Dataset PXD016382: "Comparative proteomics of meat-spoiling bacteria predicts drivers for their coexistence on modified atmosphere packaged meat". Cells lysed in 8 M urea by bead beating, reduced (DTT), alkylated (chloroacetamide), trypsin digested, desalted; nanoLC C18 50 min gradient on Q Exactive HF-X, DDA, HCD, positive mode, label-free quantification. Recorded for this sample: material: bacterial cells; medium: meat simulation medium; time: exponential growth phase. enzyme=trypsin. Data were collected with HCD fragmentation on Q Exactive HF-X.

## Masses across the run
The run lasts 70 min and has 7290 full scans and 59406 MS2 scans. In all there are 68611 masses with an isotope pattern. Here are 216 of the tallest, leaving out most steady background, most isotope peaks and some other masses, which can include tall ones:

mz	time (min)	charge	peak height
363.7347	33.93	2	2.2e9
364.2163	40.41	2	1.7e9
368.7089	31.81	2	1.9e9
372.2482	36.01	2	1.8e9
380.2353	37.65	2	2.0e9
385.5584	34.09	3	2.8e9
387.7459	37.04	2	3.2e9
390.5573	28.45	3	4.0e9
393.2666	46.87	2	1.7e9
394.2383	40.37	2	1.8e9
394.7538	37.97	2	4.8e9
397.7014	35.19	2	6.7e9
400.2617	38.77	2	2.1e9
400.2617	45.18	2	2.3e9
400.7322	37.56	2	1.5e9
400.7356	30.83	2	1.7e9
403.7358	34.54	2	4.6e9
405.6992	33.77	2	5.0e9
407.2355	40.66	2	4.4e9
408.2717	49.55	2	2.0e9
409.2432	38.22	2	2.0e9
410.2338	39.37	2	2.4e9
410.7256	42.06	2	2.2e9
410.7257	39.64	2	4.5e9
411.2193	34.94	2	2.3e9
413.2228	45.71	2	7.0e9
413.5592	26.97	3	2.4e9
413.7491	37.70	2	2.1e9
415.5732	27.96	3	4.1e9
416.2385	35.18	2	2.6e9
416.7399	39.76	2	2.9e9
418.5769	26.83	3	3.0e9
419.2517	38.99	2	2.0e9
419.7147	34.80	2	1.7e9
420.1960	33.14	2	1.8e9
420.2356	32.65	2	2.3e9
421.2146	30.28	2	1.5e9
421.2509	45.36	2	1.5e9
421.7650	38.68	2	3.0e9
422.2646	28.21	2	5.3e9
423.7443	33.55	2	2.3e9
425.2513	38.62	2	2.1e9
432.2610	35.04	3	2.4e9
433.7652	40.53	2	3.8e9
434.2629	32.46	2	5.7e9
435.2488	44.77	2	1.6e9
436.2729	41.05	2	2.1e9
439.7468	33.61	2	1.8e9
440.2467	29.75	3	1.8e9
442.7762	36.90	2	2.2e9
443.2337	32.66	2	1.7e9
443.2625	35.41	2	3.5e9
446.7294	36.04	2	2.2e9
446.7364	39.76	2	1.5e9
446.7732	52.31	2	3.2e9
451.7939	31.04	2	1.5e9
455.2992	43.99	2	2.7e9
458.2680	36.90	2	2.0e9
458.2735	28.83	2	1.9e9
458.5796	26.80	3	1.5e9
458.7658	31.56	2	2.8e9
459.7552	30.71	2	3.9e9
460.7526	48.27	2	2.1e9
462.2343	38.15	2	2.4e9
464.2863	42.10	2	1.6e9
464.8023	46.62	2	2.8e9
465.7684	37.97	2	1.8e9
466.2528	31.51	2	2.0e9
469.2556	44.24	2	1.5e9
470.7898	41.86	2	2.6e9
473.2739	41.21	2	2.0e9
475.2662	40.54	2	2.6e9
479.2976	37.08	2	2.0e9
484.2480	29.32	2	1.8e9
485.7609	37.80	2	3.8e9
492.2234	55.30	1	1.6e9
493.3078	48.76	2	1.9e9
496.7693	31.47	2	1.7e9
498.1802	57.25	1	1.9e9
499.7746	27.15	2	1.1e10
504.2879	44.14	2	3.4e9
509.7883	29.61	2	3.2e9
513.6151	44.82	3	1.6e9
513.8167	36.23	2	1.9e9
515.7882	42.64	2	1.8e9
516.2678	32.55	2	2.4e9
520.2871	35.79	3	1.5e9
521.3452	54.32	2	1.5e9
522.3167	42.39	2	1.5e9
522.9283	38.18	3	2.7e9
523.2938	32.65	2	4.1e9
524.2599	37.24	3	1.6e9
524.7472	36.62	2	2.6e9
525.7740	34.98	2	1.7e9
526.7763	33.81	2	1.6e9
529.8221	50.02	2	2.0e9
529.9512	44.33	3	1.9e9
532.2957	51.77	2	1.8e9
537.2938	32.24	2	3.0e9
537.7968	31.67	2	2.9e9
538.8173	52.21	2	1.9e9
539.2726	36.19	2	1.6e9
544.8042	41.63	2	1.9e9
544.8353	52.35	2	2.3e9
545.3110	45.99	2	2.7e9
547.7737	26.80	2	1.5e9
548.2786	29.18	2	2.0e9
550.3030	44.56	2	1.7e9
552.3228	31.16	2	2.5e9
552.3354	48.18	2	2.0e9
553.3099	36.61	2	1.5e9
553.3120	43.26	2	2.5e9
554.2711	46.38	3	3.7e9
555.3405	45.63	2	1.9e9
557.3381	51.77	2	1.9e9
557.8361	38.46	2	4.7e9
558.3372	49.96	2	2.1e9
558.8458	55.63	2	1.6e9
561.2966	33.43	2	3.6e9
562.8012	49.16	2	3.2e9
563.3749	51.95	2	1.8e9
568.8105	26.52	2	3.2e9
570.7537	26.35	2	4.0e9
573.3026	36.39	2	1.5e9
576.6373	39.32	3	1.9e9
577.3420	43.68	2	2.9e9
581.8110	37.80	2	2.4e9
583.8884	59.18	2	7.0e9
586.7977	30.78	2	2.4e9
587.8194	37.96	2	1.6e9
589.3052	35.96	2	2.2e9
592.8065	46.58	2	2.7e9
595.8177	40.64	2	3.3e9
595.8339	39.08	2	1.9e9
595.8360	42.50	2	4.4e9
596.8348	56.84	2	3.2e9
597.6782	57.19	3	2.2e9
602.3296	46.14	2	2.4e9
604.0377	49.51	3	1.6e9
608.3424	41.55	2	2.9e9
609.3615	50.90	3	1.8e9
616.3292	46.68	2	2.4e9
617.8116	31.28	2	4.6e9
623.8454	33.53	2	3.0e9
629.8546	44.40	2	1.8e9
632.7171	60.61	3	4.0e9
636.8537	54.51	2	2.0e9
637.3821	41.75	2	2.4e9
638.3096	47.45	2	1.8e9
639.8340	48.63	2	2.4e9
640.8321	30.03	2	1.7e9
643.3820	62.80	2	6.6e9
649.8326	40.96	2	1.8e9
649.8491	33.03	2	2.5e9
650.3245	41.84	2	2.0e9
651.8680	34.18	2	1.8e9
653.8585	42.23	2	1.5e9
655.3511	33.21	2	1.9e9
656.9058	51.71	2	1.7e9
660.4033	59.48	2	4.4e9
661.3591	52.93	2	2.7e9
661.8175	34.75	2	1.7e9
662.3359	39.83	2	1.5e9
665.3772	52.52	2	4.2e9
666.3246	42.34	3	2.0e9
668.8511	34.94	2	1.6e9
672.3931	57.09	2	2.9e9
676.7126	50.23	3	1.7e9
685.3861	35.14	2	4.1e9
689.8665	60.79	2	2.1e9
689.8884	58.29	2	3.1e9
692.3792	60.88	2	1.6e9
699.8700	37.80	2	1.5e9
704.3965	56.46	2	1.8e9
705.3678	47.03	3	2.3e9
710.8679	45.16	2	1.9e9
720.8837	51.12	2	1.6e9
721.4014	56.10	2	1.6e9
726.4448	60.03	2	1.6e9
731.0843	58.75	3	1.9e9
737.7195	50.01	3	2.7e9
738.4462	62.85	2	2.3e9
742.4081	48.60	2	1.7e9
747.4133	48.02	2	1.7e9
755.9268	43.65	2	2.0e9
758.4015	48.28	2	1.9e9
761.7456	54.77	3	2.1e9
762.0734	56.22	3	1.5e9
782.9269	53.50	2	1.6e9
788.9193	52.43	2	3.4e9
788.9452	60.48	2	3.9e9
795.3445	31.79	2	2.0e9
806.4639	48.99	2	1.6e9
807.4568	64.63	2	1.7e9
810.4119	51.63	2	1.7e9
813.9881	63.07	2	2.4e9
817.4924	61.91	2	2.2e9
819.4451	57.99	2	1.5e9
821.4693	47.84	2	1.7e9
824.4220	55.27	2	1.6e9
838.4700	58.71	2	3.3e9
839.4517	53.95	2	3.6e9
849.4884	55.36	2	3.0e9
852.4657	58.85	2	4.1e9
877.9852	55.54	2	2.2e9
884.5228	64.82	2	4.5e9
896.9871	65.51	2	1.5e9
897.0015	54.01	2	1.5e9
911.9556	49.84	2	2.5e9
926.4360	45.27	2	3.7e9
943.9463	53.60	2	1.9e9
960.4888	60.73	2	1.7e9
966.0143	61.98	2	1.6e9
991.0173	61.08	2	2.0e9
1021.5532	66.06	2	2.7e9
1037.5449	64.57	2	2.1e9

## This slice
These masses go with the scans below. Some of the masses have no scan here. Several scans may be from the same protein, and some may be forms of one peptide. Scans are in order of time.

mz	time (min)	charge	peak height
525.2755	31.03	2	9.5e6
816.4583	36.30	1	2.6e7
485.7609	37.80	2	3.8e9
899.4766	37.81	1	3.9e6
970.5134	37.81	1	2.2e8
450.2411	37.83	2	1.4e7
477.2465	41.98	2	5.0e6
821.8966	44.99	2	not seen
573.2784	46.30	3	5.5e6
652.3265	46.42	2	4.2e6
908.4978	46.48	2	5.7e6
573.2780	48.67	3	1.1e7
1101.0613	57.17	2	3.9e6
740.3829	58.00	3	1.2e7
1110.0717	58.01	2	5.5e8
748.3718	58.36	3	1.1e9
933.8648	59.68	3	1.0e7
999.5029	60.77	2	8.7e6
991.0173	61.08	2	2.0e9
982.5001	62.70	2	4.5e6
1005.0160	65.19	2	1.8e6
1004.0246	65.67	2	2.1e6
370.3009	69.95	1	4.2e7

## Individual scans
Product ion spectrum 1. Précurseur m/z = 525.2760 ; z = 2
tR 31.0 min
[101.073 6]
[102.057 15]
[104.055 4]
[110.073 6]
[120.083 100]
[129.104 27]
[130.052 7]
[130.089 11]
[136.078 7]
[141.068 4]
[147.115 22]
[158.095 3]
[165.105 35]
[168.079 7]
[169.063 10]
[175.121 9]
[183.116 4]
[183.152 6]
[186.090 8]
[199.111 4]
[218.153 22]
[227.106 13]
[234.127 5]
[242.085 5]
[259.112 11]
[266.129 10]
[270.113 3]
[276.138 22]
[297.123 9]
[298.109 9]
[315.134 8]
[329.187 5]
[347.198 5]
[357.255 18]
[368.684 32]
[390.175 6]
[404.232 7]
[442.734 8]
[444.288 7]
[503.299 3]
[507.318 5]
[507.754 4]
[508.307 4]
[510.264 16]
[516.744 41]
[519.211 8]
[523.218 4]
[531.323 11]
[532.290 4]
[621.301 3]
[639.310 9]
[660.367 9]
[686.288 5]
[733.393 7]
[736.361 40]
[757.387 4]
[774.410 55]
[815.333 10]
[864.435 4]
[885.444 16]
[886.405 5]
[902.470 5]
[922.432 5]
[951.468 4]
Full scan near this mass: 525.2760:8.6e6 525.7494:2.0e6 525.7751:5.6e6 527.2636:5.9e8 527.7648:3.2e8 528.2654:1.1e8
Labelled peaks: y1 147.115 | y3 357.255 | y4 444.288 | y5 531.323 | y6 660.367 | y7 774.410 | y8 902.470 | b2 276.138 | y1-H2O 129.104 | y1-NH3 130.089 | y7-NH3 757.387 | y8-NH3 885.444 | y8-H2O²⁺ 442.734 | b2-NH3 259.112 | b8-NH3 886.405 | Imm-Q 101.073 | Imm-E 102.057 | Imm-F 120.083
Potential peptides:
- FQNESSPIK 99%

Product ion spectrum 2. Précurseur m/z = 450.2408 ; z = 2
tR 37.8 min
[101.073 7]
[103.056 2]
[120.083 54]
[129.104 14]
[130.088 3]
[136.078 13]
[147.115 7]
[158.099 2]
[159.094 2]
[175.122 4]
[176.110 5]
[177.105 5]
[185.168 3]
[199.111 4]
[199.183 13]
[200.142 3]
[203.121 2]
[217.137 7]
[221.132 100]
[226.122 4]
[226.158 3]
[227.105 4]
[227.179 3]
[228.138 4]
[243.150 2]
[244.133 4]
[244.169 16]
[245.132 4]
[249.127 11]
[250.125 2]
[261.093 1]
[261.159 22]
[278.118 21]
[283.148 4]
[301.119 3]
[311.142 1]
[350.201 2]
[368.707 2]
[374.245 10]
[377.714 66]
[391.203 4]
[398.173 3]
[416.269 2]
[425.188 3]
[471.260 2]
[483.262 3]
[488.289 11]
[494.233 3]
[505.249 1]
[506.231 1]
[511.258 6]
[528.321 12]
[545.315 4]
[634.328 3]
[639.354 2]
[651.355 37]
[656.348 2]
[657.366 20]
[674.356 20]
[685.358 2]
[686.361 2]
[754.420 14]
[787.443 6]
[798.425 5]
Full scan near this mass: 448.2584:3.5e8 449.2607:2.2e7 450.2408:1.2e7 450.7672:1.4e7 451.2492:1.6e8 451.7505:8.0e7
Labelled peaks: y1 147.115 | y2 261.159 | y3 374.245 | y4 488.289 | y5 651.355 | y6 798.425 | b2 249.127 | y1-H2O 129.104 | y1-NH3 130.088 | y2-H2O 243.150 | y2-NH3 244.133 | y4-NH3 471.260 | y5-NH3 634.328 | y6-NH3²⁺ 391.203 | a2 221.132 | internal-NI-CO 200.142 | internal-NI 228.138 | internal-YN 278.118 | internal-FY-CO 283.148 | internal-FY 311.142 | internal-FYN 425.188 | internal-YNIN 505.249 | Imm-F 120.083 | Imm-Y 136.078
Potential peptides:
- TFYNINK 99%

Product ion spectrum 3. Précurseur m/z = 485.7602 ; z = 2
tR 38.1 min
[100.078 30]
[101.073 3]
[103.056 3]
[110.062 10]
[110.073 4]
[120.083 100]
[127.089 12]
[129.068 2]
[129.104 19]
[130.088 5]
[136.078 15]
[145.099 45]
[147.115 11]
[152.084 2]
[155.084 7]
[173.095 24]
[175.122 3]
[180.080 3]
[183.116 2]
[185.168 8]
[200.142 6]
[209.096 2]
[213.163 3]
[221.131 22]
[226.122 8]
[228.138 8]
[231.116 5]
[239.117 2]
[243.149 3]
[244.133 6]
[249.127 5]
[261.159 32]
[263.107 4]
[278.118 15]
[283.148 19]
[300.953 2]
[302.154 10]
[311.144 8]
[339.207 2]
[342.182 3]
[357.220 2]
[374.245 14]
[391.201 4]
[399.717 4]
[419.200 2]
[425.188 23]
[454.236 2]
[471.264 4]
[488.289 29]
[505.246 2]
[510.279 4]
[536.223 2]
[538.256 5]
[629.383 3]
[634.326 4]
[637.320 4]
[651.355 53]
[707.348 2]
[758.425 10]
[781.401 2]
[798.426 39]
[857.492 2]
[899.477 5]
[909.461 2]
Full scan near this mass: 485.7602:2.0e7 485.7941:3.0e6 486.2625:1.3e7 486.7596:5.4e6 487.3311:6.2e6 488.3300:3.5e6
Relative to scan 2, this peptide measures about 71.04 Da heavier. The two peak together, so the shorter may have broken off the longer in the ion source. The peaks in common include scan 2's y1, y2, y3, y4, y5 and y6.
Labelled peaks: y1 147.115 | y2 261.159 | y3 374.245 | y4 488.289 | y5 651.355 | y6 798.426 | y6²⁺ 399.717 | y7 899.477 | b2 173.095 | y1-H2O 129.104 | y1-NH3 130.088 | y2-H2O 243.149 | y2-NH3 244.133 | y3-NH3 357.220 | y4-NH3 471.264 | y5-NH3 634.326 | y6-NH3 781.401 | y6-NH3²⁺ 391.201 | b2-H2O 155.084 | b3-H2O 302.154 | a2 145.099 | internal-NI-CO 200.142 | internal-TF-CO 221.131 | internal-NI 228.138 | internal-TF-H2O 231.116 | internal-TF 249.127 | internal-YN 278.118 | internal-FY-CO 283.148 | internal-FY 311.144 | internal-NIN 342.182 | internal-FYN 425.188 | internal-YNIN 505.246 | Imm-F 120.083 | Imm-Y 136.078
Potential peptides:
- ATFYNINK 99%

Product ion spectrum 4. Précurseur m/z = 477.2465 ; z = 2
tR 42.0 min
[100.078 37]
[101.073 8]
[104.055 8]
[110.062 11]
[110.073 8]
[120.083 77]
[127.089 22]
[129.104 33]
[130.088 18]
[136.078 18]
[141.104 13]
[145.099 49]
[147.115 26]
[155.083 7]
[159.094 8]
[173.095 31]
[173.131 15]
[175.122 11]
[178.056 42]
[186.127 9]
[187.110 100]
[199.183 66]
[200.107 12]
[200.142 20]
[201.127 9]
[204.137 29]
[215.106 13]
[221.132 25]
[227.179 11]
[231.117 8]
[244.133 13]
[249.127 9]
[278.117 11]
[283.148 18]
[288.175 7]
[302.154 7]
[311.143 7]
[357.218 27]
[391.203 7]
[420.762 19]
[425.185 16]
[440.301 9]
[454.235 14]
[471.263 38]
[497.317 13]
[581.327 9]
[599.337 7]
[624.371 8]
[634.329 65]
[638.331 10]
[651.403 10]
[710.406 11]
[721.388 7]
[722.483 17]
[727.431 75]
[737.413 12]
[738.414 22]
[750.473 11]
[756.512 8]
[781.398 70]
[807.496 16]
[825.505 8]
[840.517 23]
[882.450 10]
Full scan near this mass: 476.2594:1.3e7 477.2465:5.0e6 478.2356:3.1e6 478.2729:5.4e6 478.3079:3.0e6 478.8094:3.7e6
Relative to scan 3, this peptide measures about 17.03 Da lighter. Recurring here: scan 3's b2 and y1. Shifted by that mass: scan 3's y2 to 244.133, y3 to 357.218, y4 to 471.263, y5 to 634.329, y6 to 781.398.
Labelled peaks: y1 147.115 | y2 244.133 | y3 357.218 | y4 471.263 | y5 634.329 | y6 781.398 | y6²⁺ 391.203 | y7 882.450 | b2 173.095 | y1-H2O 129.104 | y1-NH3 130.088 | y4-NH3 454.235 | b2-H2O 155.083 | b3-H2O 302.154 | a2 145.099 | internal-FYN 425.185 | Imm-F 120.083 | Imm-Y 136.078
Potential peptides:
- ATFYNIN(-nh3)K 70%

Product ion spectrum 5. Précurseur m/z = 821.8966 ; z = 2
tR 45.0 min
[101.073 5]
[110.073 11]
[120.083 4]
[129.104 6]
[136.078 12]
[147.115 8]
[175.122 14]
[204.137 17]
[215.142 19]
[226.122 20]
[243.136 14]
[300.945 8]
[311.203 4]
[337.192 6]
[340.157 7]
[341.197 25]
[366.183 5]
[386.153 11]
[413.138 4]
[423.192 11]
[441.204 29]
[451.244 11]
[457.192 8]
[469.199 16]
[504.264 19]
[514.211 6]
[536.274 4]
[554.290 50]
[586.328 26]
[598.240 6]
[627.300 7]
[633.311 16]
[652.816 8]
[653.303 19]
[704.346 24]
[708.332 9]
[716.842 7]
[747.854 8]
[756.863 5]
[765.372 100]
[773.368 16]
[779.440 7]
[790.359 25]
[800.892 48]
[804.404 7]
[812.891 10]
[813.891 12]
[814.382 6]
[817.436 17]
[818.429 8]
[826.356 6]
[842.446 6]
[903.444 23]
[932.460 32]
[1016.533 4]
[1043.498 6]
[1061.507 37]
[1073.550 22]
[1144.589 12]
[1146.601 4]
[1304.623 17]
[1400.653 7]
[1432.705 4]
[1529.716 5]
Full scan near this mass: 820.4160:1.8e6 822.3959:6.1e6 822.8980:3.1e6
Labelled peaks: y1 147.115 | y2 204.137 | y3 341.197 | y4 504.264 | y5 633.311 | y6 704.346 | y7 817.436 | y8 932.460 | y9 1061.507 | y12 1400.653 | b2 243.136 | b3 340.157 | b4 469.199 | b7 826.356 | y1-H2O 129.104 | y9-H2O 1043.498 | a2 215.142 | a4 441.204 | p-H2O²⁺ 812.891 | Imm-H 110.073 | Imm-Y 136.078
Potential peptides:
- IED(-h2o)ELEDLAEYHGK 80%
- IEDE(-h2o)LEDLAEYHGK 5%
These differ only in where the modification sits.

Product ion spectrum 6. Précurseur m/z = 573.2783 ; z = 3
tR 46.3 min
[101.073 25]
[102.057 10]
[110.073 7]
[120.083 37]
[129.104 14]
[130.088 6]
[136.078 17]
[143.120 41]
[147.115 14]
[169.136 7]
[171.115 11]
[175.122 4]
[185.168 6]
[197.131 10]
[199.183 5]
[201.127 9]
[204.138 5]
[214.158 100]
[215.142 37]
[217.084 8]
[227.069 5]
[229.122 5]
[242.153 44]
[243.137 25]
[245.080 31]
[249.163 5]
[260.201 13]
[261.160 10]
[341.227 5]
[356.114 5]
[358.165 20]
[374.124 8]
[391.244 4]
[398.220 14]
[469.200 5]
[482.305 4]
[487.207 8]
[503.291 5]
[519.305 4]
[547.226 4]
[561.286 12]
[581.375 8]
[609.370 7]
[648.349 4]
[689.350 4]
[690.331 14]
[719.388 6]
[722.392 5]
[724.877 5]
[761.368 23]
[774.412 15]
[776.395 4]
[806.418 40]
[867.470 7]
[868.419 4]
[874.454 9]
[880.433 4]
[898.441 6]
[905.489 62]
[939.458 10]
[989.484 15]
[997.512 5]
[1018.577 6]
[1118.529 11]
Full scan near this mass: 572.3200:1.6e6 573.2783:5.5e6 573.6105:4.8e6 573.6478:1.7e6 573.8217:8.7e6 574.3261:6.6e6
Labelled peaks: y1 147.115 | y2 204.138 | y3 398.220 | y4 561.286 | y5 690.331 | y6 761.368 | y7 874.454 | y8 989.484 | y9 1118.529 | b2 243.137 | b3 358.165 | b4 487.207 | y1-H2O 129.104 | y1-NH3 130.088 | b4-H2O 469.200 | a2 215.142 | internal-EDE-H2O 356.114 | internal-EDE 374.124 | Imm-E 102.057 | Imm-H 110.073 | Imm-Y 136.078
Potential peptides:
- IEDELEDLAEYH(cam)GK 75%

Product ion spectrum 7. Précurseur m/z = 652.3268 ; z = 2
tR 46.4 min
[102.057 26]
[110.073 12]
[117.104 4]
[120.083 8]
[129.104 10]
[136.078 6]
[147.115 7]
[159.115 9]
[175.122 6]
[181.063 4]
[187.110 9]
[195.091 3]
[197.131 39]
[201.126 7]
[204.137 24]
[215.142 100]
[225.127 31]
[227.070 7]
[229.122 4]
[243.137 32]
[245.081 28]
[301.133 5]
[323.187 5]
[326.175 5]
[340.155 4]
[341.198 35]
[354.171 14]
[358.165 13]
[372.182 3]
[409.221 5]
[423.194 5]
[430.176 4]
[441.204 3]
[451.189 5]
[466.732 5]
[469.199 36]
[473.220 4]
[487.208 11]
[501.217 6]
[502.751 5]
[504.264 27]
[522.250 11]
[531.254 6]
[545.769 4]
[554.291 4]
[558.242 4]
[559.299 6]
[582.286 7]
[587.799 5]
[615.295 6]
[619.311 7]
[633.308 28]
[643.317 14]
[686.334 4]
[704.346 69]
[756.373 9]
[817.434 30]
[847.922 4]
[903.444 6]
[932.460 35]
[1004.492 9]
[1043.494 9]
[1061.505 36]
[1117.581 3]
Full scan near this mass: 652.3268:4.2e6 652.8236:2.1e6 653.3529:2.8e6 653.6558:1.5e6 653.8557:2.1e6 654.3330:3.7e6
Labelled peaks: y1 147.115 | y2 204.137 | y3 341.198 | y4 504.264 | y5 633.308 | y6 704.346 | y7 817.434 | y7²⁺ 409.221 | y8 932.460 | y8²⁺ 466.732 | y9 1061.505 | y9²⁺ 531.254 | y10²⁺ 587.799 | b2 243.137 | b3 372.182 | b4 487.208 | y1-H2O 129.104 | y2-NH3 187.110 | y3-H2O 323.187 | y5-H2O 615.295 | y6-H2O 686.334 | y9-H2O 1043.494 | y9-H2O²⁺ 522.250 | b2-H2O 225.127 | b3-H2O 354.171 | b4-H2O 469.199 | b5-H2O 582.286 | a1 102.057 | a2 215.142 | p-H2O²⁺ 643.317 | internal-HG 195.091 | internal-DL-CO 201.126 | internal-ED-H2O 227.070 | internal-DL 229.122 | internal-ED 245.081 | internal-YH 301.133 | internal-LED-H2O 340.155 | internal-LED 358.165 | internal-EYH 430.176 | internal-AEYH 501.217 | Imm-H 110.073 | Imm-Y 136.078
Potential peptides:
- ELEDLAEYHGK 90%

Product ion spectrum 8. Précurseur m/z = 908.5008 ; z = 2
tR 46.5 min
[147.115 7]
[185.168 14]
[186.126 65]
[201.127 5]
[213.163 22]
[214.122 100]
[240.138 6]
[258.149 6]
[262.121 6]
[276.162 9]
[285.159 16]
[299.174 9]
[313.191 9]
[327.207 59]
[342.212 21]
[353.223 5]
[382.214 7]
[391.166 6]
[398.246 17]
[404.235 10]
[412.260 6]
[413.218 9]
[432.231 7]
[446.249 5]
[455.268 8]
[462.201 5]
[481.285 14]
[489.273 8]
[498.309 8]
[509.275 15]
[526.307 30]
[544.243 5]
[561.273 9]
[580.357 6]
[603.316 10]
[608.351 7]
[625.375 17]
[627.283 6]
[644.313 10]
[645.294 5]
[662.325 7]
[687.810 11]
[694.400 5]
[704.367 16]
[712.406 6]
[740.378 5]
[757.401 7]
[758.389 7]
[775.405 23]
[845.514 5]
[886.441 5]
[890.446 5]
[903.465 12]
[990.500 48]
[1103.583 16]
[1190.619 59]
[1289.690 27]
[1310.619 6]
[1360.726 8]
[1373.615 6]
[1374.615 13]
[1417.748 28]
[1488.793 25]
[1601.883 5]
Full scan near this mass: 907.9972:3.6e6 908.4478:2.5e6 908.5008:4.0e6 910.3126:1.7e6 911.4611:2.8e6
Labelled peaks: none
Potential peptides: unassigned

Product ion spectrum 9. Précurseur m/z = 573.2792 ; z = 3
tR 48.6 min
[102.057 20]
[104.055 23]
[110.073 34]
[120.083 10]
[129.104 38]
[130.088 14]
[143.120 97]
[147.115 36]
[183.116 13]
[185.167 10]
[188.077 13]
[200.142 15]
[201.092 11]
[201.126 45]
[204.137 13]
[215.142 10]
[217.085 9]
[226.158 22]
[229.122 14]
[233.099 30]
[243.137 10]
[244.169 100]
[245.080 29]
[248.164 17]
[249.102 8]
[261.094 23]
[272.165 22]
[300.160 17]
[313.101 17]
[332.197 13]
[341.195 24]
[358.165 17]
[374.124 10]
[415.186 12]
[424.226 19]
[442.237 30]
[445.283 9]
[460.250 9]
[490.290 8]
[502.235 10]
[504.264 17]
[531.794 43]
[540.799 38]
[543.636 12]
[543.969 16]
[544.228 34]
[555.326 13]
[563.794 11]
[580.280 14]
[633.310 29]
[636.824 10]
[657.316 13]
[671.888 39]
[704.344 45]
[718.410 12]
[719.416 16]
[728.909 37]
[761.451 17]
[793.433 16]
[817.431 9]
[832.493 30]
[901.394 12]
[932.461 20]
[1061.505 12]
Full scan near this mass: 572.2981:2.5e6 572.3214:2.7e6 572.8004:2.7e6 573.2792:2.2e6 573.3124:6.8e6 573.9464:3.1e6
Compared with scan 7, this peptide measures about 414.18 Da heavier. The peaks in common include that scan's y2, y3, y4, y5, y6, y7, y8 and y9. Shifted by that mass: scan 7's b2 to 657.316 (b5 here), b4 to 901.394 (b7 here).
Labelled peaks: y1 147.115 | y2 204.137 | y3 341.195 | y4 504.264 | y5 633.310 | y6 704.344 | y7 817.431 | y8 932.461 | y9 1061.505 | b2 300.160 | b3 415.186 | b4 544.228 | b5 657.316 | b7 901.394 | y1-H2O 129.104 | y1-NH3 130.088 | a1 143.120 | a2 272.165 | internal-DEL 358.165 | internal-EDE 374.124 | Imm-E 102.057 | Imm-H 110.073
Potential peptides:
- (cam)-IEDELEDLAEYHGK 70%

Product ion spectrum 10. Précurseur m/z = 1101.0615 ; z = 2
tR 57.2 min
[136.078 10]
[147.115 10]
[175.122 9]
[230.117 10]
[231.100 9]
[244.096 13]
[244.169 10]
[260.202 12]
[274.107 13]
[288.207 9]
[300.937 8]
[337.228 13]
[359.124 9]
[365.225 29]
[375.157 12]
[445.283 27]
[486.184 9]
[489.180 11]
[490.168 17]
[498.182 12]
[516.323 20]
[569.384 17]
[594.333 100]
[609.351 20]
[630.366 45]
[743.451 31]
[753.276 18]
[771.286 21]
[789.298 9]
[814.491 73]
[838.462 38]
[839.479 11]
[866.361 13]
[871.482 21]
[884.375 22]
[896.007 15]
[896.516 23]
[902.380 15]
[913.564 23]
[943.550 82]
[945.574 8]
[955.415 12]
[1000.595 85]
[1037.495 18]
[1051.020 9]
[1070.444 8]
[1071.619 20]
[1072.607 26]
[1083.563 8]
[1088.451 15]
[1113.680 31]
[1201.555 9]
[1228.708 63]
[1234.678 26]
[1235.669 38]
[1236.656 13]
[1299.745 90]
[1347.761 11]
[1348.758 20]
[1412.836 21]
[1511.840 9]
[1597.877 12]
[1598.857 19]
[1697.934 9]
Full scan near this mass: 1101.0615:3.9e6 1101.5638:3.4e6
Labelled peaks: y1 147.115 | y2 260.202 | y4 445.283 | y5 516.323 | y6 630.366 | y7 743.451 | y8 814.491 | y9 913.564 | y10 1000.595 | y11 1113.680 | y12 1228.708 | y13 1299.745 | y14 1412.836 | y17 1697.934 | b3 274.107 | b4 375.157 | b8 789.298 | b9 902.380 | b11 1088.451 | b8-H2O 771.286 | b9-H2O 884.375 | b10-H2O 955.415 | b11-H2O 1070.444 | internal-ET 231.100
Potential peptides:
- SGETED(-h2o)STIADISVALNAGQIK 35%
- SGETEDST(-h2o)IADISVALNAGQIK 30%
- SGETEDS(-h2o)TIADISVALNAGQIK 20%
- SGETE(-h2o)DSTIADISVALNAGQIK 5%
These differ only in where the modification sits.

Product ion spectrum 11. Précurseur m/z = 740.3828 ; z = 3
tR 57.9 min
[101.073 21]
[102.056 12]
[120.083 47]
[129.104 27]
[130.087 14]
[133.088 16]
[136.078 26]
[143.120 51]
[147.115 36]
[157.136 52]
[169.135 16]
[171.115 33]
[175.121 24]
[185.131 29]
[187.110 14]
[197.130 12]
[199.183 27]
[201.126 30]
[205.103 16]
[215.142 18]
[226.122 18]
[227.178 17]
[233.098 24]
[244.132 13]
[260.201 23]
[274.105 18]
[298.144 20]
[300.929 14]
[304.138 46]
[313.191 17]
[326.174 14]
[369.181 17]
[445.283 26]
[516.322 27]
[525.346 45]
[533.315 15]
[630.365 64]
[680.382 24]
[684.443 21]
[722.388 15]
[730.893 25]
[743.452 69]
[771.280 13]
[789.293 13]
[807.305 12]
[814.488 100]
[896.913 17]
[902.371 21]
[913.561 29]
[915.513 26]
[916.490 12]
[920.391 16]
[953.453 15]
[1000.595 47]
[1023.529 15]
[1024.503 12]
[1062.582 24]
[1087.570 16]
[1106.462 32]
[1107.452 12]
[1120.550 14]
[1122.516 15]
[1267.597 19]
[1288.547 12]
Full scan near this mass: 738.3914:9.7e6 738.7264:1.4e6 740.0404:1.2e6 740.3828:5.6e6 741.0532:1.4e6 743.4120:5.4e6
Labelled peaks: y1 147.115 | y2 260.201 | y4 445.283 | y5 516.322 | y6 630.365 | y7 743.452 | y8 814.488 | y9 913.561 | y10 1000.595 | b3 274.105 | b8 807.305 | b9 920.391 | b11 1106.462 | y1-H2O 129.104 | y1-NH3 130.087 | b8-H2O 789.293 | Imm-Q 101.073 | Imm-E 102.056
Potential peptides:
- SGETEDSTIADISVALNAGQIK 99%
Looks chimeric with: TMALFSATMPPAIK [z=2] - b2 233.098 | b3 304.138 | y5 525.346 | y9 915.513 | y10 1062.582

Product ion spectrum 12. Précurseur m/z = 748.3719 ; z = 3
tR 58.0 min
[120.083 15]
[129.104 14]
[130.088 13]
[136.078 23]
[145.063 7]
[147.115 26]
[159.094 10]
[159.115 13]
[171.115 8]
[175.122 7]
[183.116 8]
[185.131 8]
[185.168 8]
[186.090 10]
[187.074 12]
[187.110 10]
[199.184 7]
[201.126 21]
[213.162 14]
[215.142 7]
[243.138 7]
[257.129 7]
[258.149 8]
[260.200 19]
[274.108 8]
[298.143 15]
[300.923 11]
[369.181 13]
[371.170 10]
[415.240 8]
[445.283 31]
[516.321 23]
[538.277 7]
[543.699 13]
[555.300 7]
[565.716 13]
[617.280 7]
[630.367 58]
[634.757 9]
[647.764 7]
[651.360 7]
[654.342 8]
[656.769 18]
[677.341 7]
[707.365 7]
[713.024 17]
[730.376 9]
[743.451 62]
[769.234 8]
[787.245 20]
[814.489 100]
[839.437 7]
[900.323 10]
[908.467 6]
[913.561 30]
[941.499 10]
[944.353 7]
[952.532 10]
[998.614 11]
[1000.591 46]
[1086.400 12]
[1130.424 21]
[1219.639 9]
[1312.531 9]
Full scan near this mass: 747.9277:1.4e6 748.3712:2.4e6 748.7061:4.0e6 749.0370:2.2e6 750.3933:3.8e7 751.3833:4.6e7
Compared with scan 11, this peptide measures about 23.97 Da heavier. Shared peaks include scan 11's y2, y4, y5, y6, y7, y8, y9 and y10. Shifted by that mass: scan 11's b9 to 944.353, b11 to 1130.424.
Labelled peaks: y1 147.115 | y2 260.200 | y4 445.283 | y5 516.321 | y6 630.367 | y7 743.451 | y8 814.489 | y9 913.561 | y10 1000.591 | b2 145.063 | b3 274.108 | b9 944.353 | b11 1130.424 | y1-H2O 129.104 | y1-NH3 130.088 | b13-H2O 1312.531 | internal-SV-CO 159.115 | internal-VA 171.115 | internal-IS-H2O 183.116 | internal-IA 185.131 | internal-NA 186.090 | internal-GE 187.074 | internal-SV 187.110 | internal-IS 201.126 | internal-TI 215.142 | internal-AGQ 257.129 | internal-SVA 258.149 | internal-NAGQ 371.170
Potential peptides:
- SGETEDSTIADISVALNAGQIK and an aluminium ion in place of three protons (+23.958 Da), position not fixed by the fragments 90%

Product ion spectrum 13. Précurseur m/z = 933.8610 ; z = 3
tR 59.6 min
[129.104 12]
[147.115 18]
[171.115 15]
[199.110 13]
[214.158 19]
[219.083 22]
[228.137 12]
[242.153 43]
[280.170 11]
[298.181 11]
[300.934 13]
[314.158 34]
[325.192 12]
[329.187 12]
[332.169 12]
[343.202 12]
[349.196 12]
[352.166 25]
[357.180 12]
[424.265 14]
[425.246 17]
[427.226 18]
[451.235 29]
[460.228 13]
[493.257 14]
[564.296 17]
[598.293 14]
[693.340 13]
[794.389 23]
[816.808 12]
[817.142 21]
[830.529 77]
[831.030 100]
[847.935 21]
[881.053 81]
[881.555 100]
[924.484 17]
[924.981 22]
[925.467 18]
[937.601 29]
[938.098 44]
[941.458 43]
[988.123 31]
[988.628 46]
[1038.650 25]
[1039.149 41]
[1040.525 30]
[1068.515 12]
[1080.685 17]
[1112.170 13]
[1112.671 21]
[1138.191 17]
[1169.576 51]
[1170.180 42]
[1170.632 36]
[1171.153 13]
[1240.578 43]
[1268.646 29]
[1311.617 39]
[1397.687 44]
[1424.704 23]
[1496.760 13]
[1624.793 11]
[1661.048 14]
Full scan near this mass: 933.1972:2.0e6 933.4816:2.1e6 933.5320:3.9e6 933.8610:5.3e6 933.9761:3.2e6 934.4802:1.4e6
Labelled peaks: none
Potential peptides: no reliable match

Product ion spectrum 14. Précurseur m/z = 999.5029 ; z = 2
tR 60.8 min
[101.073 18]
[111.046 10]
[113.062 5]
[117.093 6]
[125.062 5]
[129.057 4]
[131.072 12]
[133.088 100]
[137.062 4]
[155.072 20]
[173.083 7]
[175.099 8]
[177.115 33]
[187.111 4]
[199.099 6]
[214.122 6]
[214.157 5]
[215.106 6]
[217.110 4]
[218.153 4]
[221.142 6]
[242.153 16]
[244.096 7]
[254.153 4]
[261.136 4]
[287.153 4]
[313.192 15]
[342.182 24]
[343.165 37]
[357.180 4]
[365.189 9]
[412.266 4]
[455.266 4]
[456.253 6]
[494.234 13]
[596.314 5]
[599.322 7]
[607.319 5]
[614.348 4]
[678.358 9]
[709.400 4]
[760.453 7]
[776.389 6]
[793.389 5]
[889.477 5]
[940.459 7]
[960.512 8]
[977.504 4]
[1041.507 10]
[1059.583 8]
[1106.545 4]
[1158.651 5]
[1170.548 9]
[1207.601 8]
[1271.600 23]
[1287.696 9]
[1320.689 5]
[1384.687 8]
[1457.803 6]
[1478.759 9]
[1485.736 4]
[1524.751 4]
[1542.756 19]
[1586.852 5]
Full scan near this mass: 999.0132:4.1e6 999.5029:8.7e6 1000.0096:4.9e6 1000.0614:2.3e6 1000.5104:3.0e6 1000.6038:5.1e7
Labelled peaks: y2 218.153 | y3 365.189 | y4 494.234 | y5 607.319 | y6 678.358 | y7 793.389 | y8 940.459 | y9 1041.507 | y10 1170.548 | y11 1271.600 | y12 1384.687 | y13 1485.736 | y14 1542.756 | b2 215.106 | b3 343.165 | b4 456.253 | y9-CH4SO 977.504 | y10-CH4SO 1106.545 | y11-CH4SO 1207.601 | y12-CH4SO 1320.689 | y14-CH4SO 1478.759 | y14-H2O 1524.751 | b6-H2O 596.314 | b7-H2O 709.400 | a2 187.111 | internal-N(deam)QI 357.180 | Imm-Q 101.073
Potential peptides:
- VN(deam)QIGTLTETFDAIEM(ox)AK 90%
- VNQ(deam)IGTLTETFDAIEM(ox)AK 10%
These differ only in where the modification sits.

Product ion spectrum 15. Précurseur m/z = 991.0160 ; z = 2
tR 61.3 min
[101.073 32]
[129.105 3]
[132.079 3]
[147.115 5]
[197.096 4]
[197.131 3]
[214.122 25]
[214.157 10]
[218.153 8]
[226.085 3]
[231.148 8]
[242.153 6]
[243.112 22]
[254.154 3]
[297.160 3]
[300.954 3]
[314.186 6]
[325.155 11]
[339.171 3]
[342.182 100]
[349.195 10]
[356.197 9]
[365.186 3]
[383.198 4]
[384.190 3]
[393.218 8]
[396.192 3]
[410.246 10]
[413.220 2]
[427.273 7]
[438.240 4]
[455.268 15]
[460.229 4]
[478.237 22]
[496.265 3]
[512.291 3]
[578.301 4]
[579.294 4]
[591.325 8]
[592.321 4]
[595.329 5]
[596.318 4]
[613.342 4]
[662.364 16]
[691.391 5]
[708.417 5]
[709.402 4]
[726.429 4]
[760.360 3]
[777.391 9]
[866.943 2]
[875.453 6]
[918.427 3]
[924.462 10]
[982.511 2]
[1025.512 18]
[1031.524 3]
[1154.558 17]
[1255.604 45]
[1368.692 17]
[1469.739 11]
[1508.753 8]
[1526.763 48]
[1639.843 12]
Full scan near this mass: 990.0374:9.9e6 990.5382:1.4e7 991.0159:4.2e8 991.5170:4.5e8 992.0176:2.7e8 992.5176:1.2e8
Labelled peaks: y1 147.115 | y2 218.153 | y3 349.195 | y4 478.237 | y5 591.325 | y6 662.364 | y7 777.391 | y8 924.462 | y9 1025.512 | y10 1154.558 | y11 1255.604 | y12 1368.692 | y13 1469.739 | y14 1526.763 | y15 1639.843 | b2 214.122 | b3 342.182 | b4 455.268 | b5 512.291 | b6 613.342 | b7 726.429 | y1-H2O 129.105 | y4-H2O 460.229 | y7-NH3 760.360 | y14-H2O 1508.753 | y16-H2O²⁺ 875.453 | b2-NH3 197.096 | b3-NH3 325.155 | b4-NH3 438.240 | b6-H2O 595.329 | b6-NH3 596.318 | b7-H2O 708.417 | b7-NH3 709.402 | a3 314.186 | a4 427.273 | p-NH3²⁺ 982.511 | internal-QI-CO 214.157 | internal-QI 242.153 | internal-NQ 243.112 | internal-NQI 356.197 | internal-NQIG 413.220 | Imm-Q 101.073
Potential peptides:
- VNQIGTLTETFDAIEMAK 99%

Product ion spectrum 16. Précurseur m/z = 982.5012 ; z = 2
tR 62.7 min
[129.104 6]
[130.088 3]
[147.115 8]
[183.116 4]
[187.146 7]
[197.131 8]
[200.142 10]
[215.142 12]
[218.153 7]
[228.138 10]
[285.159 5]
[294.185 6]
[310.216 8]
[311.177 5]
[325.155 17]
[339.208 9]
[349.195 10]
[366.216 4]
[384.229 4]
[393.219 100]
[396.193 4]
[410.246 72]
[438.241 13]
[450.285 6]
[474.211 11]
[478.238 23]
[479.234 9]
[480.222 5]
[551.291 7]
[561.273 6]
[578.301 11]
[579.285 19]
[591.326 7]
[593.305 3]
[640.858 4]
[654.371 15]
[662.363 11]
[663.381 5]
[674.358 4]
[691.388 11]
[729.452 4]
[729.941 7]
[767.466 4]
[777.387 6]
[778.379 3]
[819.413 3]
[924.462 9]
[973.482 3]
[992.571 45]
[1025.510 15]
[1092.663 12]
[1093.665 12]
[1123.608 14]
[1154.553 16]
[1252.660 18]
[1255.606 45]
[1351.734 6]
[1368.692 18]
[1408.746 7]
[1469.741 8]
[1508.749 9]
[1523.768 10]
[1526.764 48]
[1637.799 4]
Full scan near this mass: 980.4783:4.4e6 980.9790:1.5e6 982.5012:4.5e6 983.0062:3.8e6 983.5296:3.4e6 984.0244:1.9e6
Compared with scan 15, this peptide measures about 17.03 Da lighter. Shared peaks include that scan's y7, y8, y9, y10, y11, y12, y13 and y14. Moved by the same mass: that scan's b3 to 325.155, b4 to 438.241.
Labelled peaks: y1 147.115 | y2 218.153 | y3 349.195 | y4 478.238 | y5 591.326 | y6 662.363 | y7 777.387 | y8 924.462 | y9 1025.510 | y10 1154.553 | y11 1255.606 | y12 1368.692 | y13 1469.741 | y14 1526.764 | b3 325.155 | b4 438.241 | y1-H2O 129.104 | y1-NH3 130.088 | y2-H2O 200.142 | y14-H2O 1508.749 | b6-H2O 578.301 | b6-NH3 579.285 | b7-H2O 691.388 | a4 410.246 | internal-N(-nh3)QIG 396.193
Potential peptides:
- VN(-nh3)QIGTLTETFDAIEMAK 50%
- VNQ(-nh3)IGTLTETFDAIEMAK 25%
These differ only in where the modification sits.

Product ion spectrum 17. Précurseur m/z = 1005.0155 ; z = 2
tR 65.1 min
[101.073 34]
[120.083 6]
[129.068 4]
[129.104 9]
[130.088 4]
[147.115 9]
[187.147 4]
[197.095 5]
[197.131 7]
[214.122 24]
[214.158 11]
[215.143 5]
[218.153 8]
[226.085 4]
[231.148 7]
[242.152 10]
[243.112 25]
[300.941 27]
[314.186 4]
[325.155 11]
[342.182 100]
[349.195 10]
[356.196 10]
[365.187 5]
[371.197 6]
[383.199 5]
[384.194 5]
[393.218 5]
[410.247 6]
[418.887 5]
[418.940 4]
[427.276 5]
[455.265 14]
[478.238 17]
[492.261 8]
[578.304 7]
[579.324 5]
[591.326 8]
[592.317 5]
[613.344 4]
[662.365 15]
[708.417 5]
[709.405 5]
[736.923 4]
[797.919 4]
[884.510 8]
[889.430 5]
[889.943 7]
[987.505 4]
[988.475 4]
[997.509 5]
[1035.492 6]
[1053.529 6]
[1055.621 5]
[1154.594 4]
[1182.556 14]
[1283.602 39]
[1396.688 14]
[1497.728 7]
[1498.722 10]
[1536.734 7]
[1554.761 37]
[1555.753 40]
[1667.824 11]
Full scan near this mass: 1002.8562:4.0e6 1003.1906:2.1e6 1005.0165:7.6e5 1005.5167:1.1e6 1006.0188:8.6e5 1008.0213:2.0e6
Compared with scan 15, the neutral mass is about 28.00 Da heavier. The peaks in common include scan 15's b4, b6, y1, y2, y3, y4, y5 and y6. Moved by the same mass: that scan's y10 to 1182.556, y11 to 1283.602, y12 to 1396.688, y13 to 1497.728, y14 to 1554.761.
Labelled peaks: y1 147.115 | y2 218.153 | y3 349.195 | y4 478.238 | y5 591.326 | y6 662.365 | y10 1182.556 | y11 1283.602 | y12 1396.688 | y13 1497.728 | y14 1554.761 | b2 214.122 | b3 342.182 | b4 455.265 | b6 613.344 | y1-H2O 129.104 | y1-NH3 130.088 | y9-H2O 1035.492 | y14-H2O 1536.734 | y16-NH3²⁺ 889.943 | b2-NH3 197.095 | b3-NH3 325.155 | b7-H2O 708.417 | b7-NH3 709.405 | a3 314.186 | a4 427.276 | internal-TL-CO 187.147 | internal-TL-H2O 197.131 | internal-QI-CO 214.158 | internal-TL 215.143 | internal-QI 242.152 | internal-NQ 243.112 | internal-NQI 356.196 | Imm-Q 101.073 | Imm-F 120.083 | y13 M+1 1498.722 | y14 M+1 1555.753
Potential peptides:
- VNQIGTLTET(fo)FDAIEMAK 85%

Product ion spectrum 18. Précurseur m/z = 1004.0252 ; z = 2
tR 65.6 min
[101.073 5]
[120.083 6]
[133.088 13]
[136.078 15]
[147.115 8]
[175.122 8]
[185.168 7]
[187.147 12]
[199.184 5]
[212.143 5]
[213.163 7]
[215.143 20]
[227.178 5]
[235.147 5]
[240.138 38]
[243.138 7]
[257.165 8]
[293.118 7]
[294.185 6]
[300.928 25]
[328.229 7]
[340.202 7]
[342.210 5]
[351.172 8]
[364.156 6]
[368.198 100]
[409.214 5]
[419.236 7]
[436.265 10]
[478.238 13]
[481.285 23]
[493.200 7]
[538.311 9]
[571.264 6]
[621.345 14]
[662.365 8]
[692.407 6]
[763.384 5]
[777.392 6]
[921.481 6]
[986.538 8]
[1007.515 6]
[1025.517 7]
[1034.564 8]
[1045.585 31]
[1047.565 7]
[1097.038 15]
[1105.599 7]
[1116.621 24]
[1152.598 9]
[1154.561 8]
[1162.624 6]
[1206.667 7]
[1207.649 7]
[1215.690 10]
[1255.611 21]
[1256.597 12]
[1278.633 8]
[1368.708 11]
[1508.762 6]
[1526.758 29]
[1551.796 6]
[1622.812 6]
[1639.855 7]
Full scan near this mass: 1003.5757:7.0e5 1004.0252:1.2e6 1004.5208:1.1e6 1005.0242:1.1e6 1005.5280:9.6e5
Against scan 15, the neutral mass is about 26.02 Da heavier. Shared peaks include scan 15's y6, y7, y9, y10, y11, y12, y14 and y15. Moved by the same mass: that scan's b2 to 240.138, b3 to 368.198, b4 to 481.285, b5 to 538.311.
Labelled peaks: y1 147.115 | y4 478.238 | y6 662.365 | y7 777.392 | y9 1025.517 | y10 1154.561 | y11 1255.611 | y12 1368.708 | y14 1526.758 | y15 1639.855 | b2 240.138 | b3 368.198 | b4 481.285 | b5 538.311 | y9-H2O 1007.515 | y14-H2O 1508.762 | y15-NH3 1622.812 | b3-NH3 351.172 | b6-H2O 621.345 | a2 212.143 | a3 340.202 | internal-TL-CO 187.147 | internal-TL 215.143 | internal-IE 243.138 | internal-TFD 364.156 | internal-ETFD 493.200 | Imm-Q 101.073 | Imm-F 120.083
Potential peptides:
- (+26)-VNQIGTLTETFDAIEMAK 85%

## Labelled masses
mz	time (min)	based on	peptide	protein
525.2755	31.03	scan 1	FQNESSPIK	tcyK
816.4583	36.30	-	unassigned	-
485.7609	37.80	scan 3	ATFYNINK	eno
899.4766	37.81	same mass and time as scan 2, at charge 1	TFYNINK	eno
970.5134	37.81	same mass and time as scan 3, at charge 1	ATFYNINK	eno
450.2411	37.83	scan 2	TFYNINK	eno
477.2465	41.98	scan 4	ATFYNIN(-nh3)K (uncertain)	eno, if the peptide is right
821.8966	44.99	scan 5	IED(-h2o)ELEDLAEYHGK (site uncertain)	eno
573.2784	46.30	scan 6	IEDELEDLAEYH(cam)GK (uncertain)	eno, if the peptide is right
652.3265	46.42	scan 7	ELEDLAEYHGK	eno
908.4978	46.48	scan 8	unassigned	-
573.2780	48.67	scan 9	(cam)-IEDELEDLAEYHGK (uncertain)	eno, if the peptide is right
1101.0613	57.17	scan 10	SGETED(-h2o)STIADISVALNAGQIK (site uncertain)	eno
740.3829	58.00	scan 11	SGETEDSTIADISVALNAGQIK	eno
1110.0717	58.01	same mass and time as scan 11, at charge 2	SGETEDSTIADISVALNAGQIK	eno
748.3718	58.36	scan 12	SGETEDSTIADISVALNAGQIK plus an aluminium ion in place of three protons (+23.958 Da), site not determined	eno
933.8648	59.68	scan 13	unassigned	-
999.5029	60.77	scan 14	VN(deam)QIGTLTETFDAIEM(ox)AK (site uncertain)	eno
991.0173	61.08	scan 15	VNQIGTLTETFDAIEMAK	eno
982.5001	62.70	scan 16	VN(-nh3)QIGTLTETFDAIEMAK (uncertain)	eno, if the peptide is right
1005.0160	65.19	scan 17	VNQIGTLTET(fo)FDAIEMAK	eno
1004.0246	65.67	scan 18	(+26)-VNQIGTLTETFDAIEMAK	eno
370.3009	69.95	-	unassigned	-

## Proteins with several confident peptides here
- Scans 2, 3, 5, 7, 10, 11, 12, 14, 15, 17 and 18: 6 peptides of Enolase (eno, A0A1D2K5L8). These scans cover residues 341-358, 370-391 and 410-431 of its 431 residues. Scans 4, 6, 9 and 16 may belong here too.